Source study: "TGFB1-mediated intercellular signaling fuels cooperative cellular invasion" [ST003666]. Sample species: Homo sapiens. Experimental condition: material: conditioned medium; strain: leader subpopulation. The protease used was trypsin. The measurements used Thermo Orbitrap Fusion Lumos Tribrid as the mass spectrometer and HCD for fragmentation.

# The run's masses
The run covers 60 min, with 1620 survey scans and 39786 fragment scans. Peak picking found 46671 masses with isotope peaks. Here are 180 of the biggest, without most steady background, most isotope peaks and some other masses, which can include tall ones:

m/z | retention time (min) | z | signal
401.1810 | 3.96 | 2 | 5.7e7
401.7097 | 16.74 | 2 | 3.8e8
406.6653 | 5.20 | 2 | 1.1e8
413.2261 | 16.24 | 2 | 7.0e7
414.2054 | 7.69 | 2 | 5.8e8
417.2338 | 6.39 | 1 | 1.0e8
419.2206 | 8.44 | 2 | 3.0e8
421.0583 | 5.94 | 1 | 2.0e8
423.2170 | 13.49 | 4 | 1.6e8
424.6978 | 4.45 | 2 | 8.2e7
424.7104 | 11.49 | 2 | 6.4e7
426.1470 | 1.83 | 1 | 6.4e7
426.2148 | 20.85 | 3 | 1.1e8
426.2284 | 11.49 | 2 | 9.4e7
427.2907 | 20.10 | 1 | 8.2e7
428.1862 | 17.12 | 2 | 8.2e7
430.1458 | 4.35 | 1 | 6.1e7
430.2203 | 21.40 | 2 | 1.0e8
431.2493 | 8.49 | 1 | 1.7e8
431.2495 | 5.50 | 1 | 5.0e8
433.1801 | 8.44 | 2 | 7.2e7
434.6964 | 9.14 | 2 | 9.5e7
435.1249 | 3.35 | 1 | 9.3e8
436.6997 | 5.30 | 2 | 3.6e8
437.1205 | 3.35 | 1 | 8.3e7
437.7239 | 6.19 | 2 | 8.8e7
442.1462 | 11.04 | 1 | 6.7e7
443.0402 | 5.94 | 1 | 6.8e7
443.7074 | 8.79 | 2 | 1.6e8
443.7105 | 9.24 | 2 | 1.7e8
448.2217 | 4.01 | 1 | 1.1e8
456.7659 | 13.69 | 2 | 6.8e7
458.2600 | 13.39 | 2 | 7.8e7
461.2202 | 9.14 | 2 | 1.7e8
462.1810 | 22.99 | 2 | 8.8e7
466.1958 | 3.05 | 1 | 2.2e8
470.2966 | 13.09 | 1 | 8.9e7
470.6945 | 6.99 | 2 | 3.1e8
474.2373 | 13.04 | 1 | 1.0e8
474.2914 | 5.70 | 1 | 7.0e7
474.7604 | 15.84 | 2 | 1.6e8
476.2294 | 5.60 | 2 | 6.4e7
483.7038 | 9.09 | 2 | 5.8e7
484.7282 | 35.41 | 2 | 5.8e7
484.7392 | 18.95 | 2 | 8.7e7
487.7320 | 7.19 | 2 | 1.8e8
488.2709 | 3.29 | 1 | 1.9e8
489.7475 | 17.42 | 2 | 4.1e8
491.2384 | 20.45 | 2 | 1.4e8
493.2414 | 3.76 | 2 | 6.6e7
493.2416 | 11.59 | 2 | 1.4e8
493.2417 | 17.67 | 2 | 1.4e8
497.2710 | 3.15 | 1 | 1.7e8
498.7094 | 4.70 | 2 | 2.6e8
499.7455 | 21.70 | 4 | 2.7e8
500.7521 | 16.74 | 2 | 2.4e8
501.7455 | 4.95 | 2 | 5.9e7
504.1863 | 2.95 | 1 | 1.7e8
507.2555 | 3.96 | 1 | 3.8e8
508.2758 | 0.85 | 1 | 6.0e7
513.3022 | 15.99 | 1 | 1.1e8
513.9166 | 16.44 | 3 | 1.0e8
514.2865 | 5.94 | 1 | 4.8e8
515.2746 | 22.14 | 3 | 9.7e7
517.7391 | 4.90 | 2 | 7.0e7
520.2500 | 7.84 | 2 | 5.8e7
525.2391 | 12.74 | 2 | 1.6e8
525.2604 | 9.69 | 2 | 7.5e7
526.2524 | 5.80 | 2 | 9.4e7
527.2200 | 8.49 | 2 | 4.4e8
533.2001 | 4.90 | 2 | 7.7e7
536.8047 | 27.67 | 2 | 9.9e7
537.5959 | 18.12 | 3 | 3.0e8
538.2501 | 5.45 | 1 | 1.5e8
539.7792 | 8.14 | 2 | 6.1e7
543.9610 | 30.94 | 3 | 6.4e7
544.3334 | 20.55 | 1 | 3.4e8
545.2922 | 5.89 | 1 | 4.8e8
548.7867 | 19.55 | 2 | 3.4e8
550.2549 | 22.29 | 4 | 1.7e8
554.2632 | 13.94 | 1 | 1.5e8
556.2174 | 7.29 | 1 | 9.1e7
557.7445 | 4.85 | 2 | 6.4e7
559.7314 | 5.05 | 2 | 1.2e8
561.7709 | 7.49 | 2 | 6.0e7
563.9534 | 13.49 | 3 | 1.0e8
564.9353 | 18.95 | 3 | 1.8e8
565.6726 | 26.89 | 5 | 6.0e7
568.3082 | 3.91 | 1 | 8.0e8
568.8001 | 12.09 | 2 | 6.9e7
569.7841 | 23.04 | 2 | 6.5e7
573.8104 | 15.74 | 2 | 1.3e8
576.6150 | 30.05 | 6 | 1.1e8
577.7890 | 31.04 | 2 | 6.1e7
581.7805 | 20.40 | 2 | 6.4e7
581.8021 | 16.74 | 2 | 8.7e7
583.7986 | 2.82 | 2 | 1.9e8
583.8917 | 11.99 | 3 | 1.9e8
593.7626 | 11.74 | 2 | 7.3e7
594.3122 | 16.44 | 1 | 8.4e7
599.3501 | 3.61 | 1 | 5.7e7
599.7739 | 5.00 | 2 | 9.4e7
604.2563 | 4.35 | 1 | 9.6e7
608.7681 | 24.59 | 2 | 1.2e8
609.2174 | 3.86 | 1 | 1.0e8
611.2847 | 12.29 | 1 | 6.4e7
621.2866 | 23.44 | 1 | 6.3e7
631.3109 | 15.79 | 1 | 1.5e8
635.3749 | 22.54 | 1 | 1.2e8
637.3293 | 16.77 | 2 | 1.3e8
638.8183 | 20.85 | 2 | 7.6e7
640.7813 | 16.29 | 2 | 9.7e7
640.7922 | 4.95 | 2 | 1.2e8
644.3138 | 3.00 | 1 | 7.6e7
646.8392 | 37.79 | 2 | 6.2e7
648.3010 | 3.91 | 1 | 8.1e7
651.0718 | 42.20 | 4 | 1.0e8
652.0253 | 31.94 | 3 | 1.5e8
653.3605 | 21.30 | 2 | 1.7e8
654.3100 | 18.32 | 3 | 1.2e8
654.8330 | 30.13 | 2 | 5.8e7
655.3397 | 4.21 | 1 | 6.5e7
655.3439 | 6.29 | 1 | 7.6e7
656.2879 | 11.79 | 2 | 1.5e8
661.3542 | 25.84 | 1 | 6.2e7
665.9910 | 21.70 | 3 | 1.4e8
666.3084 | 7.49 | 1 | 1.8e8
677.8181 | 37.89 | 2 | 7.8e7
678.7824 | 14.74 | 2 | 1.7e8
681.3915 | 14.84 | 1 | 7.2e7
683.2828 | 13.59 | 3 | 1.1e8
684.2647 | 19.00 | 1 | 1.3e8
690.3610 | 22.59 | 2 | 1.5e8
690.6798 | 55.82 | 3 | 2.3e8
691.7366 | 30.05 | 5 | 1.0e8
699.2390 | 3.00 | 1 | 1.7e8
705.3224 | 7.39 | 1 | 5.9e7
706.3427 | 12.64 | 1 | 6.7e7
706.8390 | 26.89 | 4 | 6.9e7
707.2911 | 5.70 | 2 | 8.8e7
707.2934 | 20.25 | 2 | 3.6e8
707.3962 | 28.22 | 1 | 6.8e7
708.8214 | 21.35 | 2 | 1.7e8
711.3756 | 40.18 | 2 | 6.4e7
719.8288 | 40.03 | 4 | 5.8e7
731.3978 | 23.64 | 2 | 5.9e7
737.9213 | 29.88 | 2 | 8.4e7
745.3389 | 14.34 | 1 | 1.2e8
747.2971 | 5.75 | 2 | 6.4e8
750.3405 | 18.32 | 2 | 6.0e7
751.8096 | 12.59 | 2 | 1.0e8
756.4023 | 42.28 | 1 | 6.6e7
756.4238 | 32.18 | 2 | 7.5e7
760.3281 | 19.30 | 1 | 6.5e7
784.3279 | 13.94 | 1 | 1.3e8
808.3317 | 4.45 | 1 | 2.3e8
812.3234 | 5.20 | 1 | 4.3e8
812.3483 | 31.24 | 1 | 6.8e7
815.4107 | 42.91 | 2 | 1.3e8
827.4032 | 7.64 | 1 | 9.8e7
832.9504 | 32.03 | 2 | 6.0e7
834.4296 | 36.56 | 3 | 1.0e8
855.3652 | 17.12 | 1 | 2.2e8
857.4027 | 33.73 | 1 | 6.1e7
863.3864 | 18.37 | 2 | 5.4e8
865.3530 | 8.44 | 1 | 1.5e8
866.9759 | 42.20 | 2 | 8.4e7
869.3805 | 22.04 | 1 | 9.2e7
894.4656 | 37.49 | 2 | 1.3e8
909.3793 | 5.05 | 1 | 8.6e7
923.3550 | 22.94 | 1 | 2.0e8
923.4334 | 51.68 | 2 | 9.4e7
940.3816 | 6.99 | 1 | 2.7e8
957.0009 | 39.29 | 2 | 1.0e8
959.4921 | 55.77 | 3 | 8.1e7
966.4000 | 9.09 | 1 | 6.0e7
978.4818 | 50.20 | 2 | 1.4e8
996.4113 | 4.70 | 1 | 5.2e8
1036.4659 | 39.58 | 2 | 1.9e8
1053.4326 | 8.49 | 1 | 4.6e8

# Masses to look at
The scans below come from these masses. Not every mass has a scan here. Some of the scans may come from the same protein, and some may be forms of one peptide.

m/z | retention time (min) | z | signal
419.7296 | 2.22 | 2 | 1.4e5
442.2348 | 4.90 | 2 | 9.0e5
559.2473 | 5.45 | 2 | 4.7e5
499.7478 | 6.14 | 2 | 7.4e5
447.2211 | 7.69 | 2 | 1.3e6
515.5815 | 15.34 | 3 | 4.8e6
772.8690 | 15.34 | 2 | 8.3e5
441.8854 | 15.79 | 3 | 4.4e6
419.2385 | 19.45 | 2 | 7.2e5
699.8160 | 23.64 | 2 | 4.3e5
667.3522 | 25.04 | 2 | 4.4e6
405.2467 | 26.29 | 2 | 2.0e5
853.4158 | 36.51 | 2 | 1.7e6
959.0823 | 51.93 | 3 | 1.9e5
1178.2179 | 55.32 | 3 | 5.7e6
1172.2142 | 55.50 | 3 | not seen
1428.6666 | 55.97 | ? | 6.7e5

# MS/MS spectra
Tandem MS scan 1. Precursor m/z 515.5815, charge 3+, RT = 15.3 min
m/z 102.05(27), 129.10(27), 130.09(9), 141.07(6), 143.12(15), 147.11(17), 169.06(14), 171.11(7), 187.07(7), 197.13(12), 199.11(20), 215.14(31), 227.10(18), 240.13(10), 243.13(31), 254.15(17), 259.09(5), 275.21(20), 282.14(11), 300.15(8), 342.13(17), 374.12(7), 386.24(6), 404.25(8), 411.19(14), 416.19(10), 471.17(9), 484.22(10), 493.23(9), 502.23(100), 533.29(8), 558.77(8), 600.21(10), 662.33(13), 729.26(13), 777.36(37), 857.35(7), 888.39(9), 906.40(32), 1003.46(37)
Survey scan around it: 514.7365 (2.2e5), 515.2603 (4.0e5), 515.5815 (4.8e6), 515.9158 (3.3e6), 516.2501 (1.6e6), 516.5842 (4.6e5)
Match: EGLELPEDEEEKK, very strong, 99%
Peak identities: 102.05 = a1; 129.10 = y1-18; 130.09 = y1-17; 143.12 = int. GL-28; 147.11 = y1; 169.06 = b2-18; 171.11 = int. GL; 187.07 = b2; 199.11 = int. PE-28; 215.14 = int. LE-28; 227.10 = int. PE; 243.13 = int. LE; 259.09 = int. EE; 275.21 = y2; 282.14 = b3-18; 300.15 = b3; 342.13 = int. PED; 374.12 = int. EDE; 386.24 = y3-18; 404.25 = y3; 411.19 = b4-18; 471.17 = int. PEDE; 493.23 = y8-18^2; 502.23 = y8^2; 533.29 = y4; 558.77 = y9^2; 600.21 = int. PEDEE; 662.33 = y5; 729.26 = int. PEDEEE; 777.36 = y6; 888.39 = y7-18; 906.40 = y7; 1003.46 = y8

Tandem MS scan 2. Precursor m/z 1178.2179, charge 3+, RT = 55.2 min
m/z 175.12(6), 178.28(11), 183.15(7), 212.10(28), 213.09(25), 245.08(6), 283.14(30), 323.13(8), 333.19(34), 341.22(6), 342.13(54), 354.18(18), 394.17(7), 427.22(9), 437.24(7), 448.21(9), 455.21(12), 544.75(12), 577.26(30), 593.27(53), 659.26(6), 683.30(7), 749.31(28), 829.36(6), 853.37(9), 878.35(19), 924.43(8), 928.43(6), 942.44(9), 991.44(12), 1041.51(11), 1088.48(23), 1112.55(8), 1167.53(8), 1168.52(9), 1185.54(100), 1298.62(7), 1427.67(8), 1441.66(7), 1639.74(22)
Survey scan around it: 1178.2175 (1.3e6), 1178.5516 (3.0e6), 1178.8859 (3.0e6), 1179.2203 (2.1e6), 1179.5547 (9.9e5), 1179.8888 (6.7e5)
Match: LGLGIDEDEVAAEEPNAAVPDEIPPLEGDEDASR, very strong, 99%
Peak identities: 175.12 = y1; 212.10 = int. PN; 213.09 = int. PD; 245.08 = int. DE; 283.14 = int. PNA; 333.19 = y3; 341.22 = b4; 342.13 = int. PDE; 354.18 = int. PNAA; 437.24 = int. EIPP; 448.21 = y4; 455.21 = int. PDEI; 544.75 = y10^2; 577.26 = y5; 593.27 = y11^2; 749.31 = y7; 878.35 = y8; 924.43 = b9-18; 942.44 = b9; 991.44 = y9; 1041.51 = b10; 1088.48 = y10; 1112.55 = b11; 1167.53 = y11-18; 1168.52 = y11-17; 1185.54 = y11; 1298.62 = y12; 1427.67 = y13; 1441.66 = b14; 1639.74 = y15

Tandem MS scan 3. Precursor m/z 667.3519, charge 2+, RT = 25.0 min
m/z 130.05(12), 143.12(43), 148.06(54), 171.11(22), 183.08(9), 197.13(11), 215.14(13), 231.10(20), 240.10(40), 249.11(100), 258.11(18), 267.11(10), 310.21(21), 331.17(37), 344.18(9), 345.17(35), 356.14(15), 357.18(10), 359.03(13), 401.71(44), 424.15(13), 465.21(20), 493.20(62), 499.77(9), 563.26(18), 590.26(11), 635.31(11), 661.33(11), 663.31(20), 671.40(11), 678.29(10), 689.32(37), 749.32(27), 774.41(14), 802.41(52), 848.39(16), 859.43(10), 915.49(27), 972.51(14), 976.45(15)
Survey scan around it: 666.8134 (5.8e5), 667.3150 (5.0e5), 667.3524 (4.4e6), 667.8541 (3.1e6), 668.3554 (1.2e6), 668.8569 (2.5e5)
Match: VAPEEHPVLLTE, very strong, 99%
Peak identities: 130.05 = y1-18; 143.12 = a2; 148.06 = y1; 171.11 = b2; 231.10 = y2-18; 249.11 = y2; 310.21 = int. PVL; 344.18 = y3-18; 356.14 = int. PEE; 493.20 = int. PEEH; 590.26 = int. PEEHP; 635.31 = a6; 663.31 = b6; 671.40 = y6; 689.32 = int. PEEHPV; 859.43 = b8; 972.51 = b9

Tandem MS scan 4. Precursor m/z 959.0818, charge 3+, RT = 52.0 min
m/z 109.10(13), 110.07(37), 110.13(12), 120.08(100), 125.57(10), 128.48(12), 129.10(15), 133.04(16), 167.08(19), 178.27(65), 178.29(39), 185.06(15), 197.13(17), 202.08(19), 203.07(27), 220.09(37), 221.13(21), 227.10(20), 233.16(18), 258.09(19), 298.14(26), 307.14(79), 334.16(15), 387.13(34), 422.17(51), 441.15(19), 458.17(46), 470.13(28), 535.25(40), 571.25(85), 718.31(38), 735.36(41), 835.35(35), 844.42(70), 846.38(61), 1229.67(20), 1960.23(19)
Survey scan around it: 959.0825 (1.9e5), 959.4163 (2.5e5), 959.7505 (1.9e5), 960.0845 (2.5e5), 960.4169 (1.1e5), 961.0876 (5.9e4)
Match: C(+57.02)PEALFQPSFLGM(+15.99)ESC(+57.02)GIHETTFNS, strong, 85%
Peak identities: 110.07 = immonium H; 120.08 = immonium F; 133.04 = a1; 202.08 = y2-18; 203.07 = y2-17; 220.09 = y2; 258.09 = b2; 298.14 = int. PEA; 387.13 = b3; 458.17 = b4; 571.25 = b5; 718.31 = b6; 835.35 = y7; 846.38 = b7

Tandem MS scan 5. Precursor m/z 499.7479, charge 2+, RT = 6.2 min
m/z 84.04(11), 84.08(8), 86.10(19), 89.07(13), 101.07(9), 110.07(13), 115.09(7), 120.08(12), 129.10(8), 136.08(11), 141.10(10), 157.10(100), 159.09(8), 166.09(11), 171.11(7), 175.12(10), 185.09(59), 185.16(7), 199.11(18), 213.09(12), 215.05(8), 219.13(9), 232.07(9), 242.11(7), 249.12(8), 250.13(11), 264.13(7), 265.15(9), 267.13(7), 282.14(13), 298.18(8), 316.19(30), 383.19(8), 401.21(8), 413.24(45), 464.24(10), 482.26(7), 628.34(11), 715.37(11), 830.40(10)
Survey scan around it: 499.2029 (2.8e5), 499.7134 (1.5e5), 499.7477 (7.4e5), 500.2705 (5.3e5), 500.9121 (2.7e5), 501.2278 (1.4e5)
Match: APDSGGLPER, strong, 90%
Peak identities: 84.04 = immonium E-18; 86.10 = immonium L/I; 141.10 = a2; 175.12 = y1; 401.21 = y3; 628.34 = y6; 715.37 = y7; 830.40 = y8

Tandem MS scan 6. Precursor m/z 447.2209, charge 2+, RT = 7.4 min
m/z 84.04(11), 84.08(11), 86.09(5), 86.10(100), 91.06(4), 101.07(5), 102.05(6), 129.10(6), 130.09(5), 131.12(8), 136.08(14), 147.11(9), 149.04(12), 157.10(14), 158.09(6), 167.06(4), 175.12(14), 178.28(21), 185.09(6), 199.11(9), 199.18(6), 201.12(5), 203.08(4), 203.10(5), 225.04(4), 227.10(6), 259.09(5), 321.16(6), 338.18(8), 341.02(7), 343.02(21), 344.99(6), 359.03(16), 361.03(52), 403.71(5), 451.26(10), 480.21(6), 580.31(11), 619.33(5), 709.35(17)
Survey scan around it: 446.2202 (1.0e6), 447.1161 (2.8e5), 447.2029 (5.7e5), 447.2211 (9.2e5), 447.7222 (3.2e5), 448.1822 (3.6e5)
Match: SPEELYR, very strong, 99%
Peak identities: 84.04 = immonium E-18; 86.10 = immonium L/I; 102.05 = immonium E; 136.08 = immonium Y; 157.10 = a2; 158.09 = y1-17; 175.12 = y1; 185.09 = b2; 199.11 = int. PE-28; 227.10 = int. PE; 259.09 = int. EE; 321.16 = y2-17; 338.18 = y2; 403.71 = y6^2; 451.26 = y3; 580.31 = y4; 709.35 = y5

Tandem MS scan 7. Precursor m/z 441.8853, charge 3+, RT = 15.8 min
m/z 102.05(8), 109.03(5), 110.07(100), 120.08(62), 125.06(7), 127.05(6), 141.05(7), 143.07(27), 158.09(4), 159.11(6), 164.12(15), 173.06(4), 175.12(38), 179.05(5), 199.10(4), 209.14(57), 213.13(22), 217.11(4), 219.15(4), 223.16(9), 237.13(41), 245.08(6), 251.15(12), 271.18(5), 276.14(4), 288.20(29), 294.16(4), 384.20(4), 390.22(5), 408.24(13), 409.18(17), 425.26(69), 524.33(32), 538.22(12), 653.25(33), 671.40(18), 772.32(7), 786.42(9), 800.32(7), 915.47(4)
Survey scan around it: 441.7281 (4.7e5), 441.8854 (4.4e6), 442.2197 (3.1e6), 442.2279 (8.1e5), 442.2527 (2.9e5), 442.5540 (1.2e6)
Match: HVGDEDFVHLR, very strong, 99%
Peak identities: 102.05 = immonium E; 110.07 = immonium H; 120.08 = immonium F; 158.09 = y1-17; 173.06 = int. GD; 175.12 = y1; 209.14 = a2; 213.13 = y3^2; 223.16 = int. HL-28; 237.13 = b2; 245.08 = int. DE; 251.15 = int. HL; 271.18 = y2-17; 276.14 = b3-18; 288.20 = y2; 294.16 = b3; 384.20 = int. FVH; 408.24 = y3-17; 409.18 = b4; 425.26 = y3; 524.33 = y4; 538.22 = b5; 653.25 = b6; 671.40 = y5; 772.32 = a7; 786.42 = y6; 800.32 = b7; 915.47 = y7

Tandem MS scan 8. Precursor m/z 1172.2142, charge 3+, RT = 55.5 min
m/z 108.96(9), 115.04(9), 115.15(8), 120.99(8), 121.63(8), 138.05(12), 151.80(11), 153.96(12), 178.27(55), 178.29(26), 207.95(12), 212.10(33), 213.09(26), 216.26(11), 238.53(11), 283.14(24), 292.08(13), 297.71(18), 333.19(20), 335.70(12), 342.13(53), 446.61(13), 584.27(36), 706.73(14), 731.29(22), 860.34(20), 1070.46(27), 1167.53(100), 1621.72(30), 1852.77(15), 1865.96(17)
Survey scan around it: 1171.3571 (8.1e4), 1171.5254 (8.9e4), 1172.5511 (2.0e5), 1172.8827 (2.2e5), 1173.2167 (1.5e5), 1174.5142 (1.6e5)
Match: LGLGIDEDEVAAEEPNAAVPDEIPPLEGD(-18.01)EDASR, very weak, 15%; else LGLGIDEDEVAAEEPNAAVPDEIPPLEGDED(-18.01)ASR, very weak, 15%
Same sequence; the site is what is uncertain.
Peak identities, assuming the first: 283.14 = int. PNA; 333.19 = y3; 342.13 = int. PDE; 584.27 = y11^2; 731.29 = y7; 860.34 = y8; 1070.46 = y10; 1167.53 = y11; 1621.72 = y15

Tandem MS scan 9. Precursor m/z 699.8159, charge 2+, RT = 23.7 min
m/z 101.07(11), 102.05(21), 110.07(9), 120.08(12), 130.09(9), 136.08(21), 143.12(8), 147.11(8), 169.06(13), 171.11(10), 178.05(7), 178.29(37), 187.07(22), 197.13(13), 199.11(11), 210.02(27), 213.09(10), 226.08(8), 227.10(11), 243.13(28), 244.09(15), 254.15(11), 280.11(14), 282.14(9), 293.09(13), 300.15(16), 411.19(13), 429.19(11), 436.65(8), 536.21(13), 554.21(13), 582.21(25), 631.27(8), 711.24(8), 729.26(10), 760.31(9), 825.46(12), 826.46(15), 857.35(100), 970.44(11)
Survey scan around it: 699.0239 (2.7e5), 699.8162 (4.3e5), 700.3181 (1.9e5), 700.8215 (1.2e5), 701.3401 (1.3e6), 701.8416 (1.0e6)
Match: EGLELPED(-18.01)EEEK, weak, 45%; else EGLELPE(-18.01)DEEEK, very weak, 10%; else EGLELPEDE(-18.01)EEK, very weak, 10%; else EGLELPEDEE(-18.01)EK, very weak, 10%
Same sequence; the site is what is uncertain.
Peak identities, assuming the first: 102.05 = a1; 130.09 = y1-17; 147.11 = y1; 169.06 = b2-18; 187.07 = b2; 282.14 = b3-18; 300.15 = b3; 411.19 = b4-18; 429.19 = b4; 582.21 = int. PED(-18.01)EE; 711.24 = int. PED(-18.01)EEE; 760.31 = y6; 857.35 = y7; 970.44 = y8

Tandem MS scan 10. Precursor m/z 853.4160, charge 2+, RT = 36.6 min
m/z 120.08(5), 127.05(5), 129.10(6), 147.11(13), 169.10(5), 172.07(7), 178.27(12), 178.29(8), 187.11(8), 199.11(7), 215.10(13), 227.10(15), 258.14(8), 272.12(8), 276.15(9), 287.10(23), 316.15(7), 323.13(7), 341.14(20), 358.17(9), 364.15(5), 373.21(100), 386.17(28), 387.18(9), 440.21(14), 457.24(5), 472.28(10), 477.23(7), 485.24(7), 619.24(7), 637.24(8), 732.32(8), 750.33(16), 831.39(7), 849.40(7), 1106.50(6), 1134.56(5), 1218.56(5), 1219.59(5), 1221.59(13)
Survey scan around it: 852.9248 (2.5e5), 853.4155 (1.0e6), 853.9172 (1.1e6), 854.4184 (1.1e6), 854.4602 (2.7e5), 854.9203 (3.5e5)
Match: VDGNVSGEFTDLVPEK, very strong, 99%
Peak identities: 120.08 = immonium F; 129.10 = y1-18; 147.11 = y1; 172.07 = int. GN; 187.11 = a2; 199.11 = int. PE-28; 215.10 = b2; 227.10 = int. PE; 258.14 = y2-18; 272.12 = b3; 276.15 = y2; 287.10 = int. DGN; 358.17 = a4; 364.15 = int. FTD; 373.21 = y3; 386.17 = b4; 457.24 = a5; 472.28 = y4; 477.23 = int. FTDL; 485.24 = b5; 1134.56 = y10; 1221.59 = y11

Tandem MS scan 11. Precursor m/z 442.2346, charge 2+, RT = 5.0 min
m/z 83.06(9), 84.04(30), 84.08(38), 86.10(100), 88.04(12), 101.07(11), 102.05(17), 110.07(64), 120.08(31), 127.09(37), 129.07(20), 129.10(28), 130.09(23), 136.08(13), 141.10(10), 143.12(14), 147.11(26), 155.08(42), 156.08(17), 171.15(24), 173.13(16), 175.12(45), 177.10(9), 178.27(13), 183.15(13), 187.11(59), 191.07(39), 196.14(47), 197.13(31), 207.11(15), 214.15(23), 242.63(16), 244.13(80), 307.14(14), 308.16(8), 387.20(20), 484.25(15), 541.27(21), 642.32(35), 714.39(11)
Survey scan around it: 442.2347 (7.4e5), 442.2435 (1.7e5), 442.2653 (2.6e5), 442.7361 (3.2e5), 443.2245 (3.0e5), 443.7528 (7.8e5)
Match: QITGPPDR, very strong, 99%
Peak identities: 84.04 = immonium Q-17; 86.10 = immonium L/I; 88.04 = immonium D; 101.07 = a1; 175.12 = y1; 214.15 = a2; 242.63 = y4^2; 387.20 = y3; 484.25 = y4; 541.27 = y5; 642.32 = y6

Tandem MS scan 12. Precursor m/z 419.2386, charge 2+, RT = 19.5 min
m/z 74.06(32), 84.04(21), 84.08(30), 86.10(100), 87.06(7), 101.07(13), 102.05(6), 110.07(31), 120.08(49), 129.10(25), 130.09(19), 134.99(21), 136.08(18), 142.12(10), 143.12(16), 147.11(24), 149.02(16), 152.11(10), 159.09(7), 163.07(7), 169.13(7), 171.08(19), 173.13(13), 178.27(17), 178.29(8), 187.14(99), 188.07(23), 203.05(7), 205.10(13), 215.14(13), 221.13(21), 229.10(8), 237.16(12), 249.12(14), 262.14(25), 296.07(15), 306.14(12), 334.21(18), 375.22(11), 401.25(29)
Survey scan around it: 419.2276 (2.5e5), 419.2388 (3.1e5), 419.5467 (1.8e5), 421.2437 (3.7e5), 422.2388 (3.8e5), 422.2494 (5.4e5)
Match: no peptide assigned

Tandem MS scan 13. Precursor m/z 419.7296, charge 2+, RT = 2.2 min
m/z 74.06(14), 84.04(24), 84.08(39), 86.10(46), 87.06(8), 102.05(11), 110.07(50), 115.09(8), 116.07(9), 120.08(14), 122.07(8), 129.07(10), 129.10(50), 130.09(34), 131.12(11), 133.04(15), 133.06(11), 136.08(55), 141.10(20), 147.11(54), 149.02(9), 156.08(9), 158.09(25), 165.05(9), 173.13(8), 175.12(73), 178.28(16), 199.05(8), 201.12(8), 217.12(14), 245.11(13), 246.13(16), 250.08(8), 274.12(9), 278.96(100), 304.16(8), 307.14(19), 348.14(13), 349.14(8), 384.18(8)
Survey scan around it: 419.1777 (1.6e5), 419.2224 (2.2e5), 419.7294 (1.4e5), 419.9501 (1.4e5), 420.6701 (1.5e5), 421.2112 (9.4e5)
Match: none found

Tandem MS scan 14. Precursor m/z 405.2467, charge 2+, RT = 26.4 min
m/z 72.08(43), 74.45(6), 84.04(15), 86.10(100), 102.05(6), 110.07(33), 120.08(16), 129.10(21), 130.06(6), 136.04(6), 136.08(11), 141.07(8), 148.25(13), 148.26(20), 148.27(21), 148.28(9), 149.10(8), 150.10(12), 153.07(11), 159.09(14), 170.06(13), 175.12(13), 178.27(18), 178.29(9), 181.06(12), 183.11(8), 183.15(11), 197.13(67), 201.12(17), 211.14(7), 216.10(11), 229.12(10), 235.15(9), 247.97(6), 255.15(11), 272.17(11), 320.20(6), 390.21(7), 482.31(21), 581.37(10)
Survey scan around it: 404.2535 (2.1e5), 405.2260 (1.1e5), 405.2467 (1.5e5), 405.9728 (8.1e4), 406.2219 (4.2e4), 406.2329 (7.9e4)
Match: IDVPIPR, weak, 50%
Peak identities: 72.08 = immonium V; 86.10 = immonium L/I; 175.12 = y1; 201.12 = a2; 229.12 = b2; 255.15 = y2-17; 272.17 = y2; 482.31 = y4; 581.37 = y5

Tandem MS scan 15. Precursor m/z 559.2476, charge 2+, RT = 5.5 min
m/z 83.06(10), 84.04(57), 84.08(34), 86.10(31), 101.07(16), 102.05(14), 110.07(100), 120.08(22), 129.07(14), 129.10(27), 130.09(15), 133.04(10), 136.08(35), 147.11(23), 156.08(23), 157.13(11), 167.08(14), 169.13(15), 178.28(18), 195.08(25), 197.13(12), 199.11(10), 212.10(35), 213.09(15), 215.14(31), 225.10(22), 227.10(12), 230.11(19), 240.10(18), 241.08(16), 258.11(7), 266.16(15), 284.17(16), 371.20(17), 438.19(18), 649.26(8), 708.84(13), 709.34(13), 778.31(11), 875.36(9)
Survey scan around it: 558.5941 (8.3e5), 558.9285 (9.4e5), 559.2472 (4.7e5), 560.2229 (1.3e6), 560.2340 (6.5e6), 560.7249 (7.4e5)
Match: ELPEDEEEK, strong, 85%
Peak identities: 84.04 = immonium E-18; 84.08 = immonium K-17; 86.10 = immonium L/I; 102.05 = a1; 129.10 = y1-18; 130.09 = y1-17; 147.11 = y1; 215.14 = a2; 438.19 = y7^2; 649.26 = y5; 778.31 = y6; 875.36 = y7

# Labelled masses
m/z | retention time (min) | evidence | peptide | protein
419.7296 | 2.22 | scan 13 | not assigned | -
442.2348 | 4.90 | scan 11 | QITGPPDR | FUBP1
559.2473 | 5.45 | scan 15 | ELPEDEEEK | HSP90AB1 (or a close relative)
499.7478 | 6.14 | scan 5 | APDSGGLPER | FUBP1
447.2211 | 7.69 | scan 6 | SPEELYR | AHSA1
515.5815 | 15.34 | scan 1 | EGLELPEDEEEKK | HSP90AB1 (or a close relative)
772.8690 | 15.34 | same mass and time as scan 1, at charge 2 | EGLELPEDEEEKK | HSP90AB1 (or a close relative)
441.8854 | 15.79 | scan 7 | HVGDEDFVHLR | CSTB
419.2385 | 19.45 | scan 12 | not assigned | -
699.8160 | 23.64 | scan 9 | EGLELPED(-18.01)EEEK (only a guess) | HSP90AB1 (or a close relative), if the peptide is right
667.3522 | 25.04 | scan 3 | VAPEEHPVLLTE | ACTG1 (or a close relative)
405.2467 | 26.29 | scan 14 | IDVPIPR (uncertain) | FUBP1, if the peptide is right
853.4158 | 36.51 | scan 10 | VDGNVSGEFTDLVPEK | AHSA1
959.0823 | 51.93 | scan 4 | C(+57.02)PEALFQPSFLGM(+15.99)ESC(+57.02)GIHETTFNS | ACTG1 (or a close relative)
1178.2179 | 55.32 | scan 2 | LGLGIDEDEVAAEEPNAAVPDEIPPLEGDEDASR | HSP90AB1
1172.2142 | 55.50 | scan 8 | LGLGIDEDEVAAEEPNAAVPDEIPPLEGD(-18.01)EDASR (only a guess) | HSP90AB1, if the peptide is right
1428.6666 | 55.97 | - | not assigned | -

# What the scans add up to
- Scans 1, 2 and 15: 3 peptides of Heat shock protein HSP 90-beta (HSP90AB1, P08238). These scans cover residues 539-551 and 686-719 of its 724 residues. 2 of the peptides could also come from a close relative. Scans 8 and 9 may belong here too.
- Scans 3 and 4: 2 peptides of Actin, cytoplasmic 2 (ACTG1, P63261). These scans cover residues 96-107 and 257-281 of its 375 residues. Each could also come from a close relative.
- Scans 5 and 11: 2 peptides of Far upstream element-binding protein 1 (FUBP1, Q96AE4). These scans cover residues 137-146 and 324-331 of its 644 residues. Scan 14 may belong here too.
- Scans 6 and 10: 2 peptides of Activator of 90 kDa heat shock protein ATPase homolog 1 (AHSA1, O95433). These scans cover residues 218-224 and 253-268 of its 338 residues.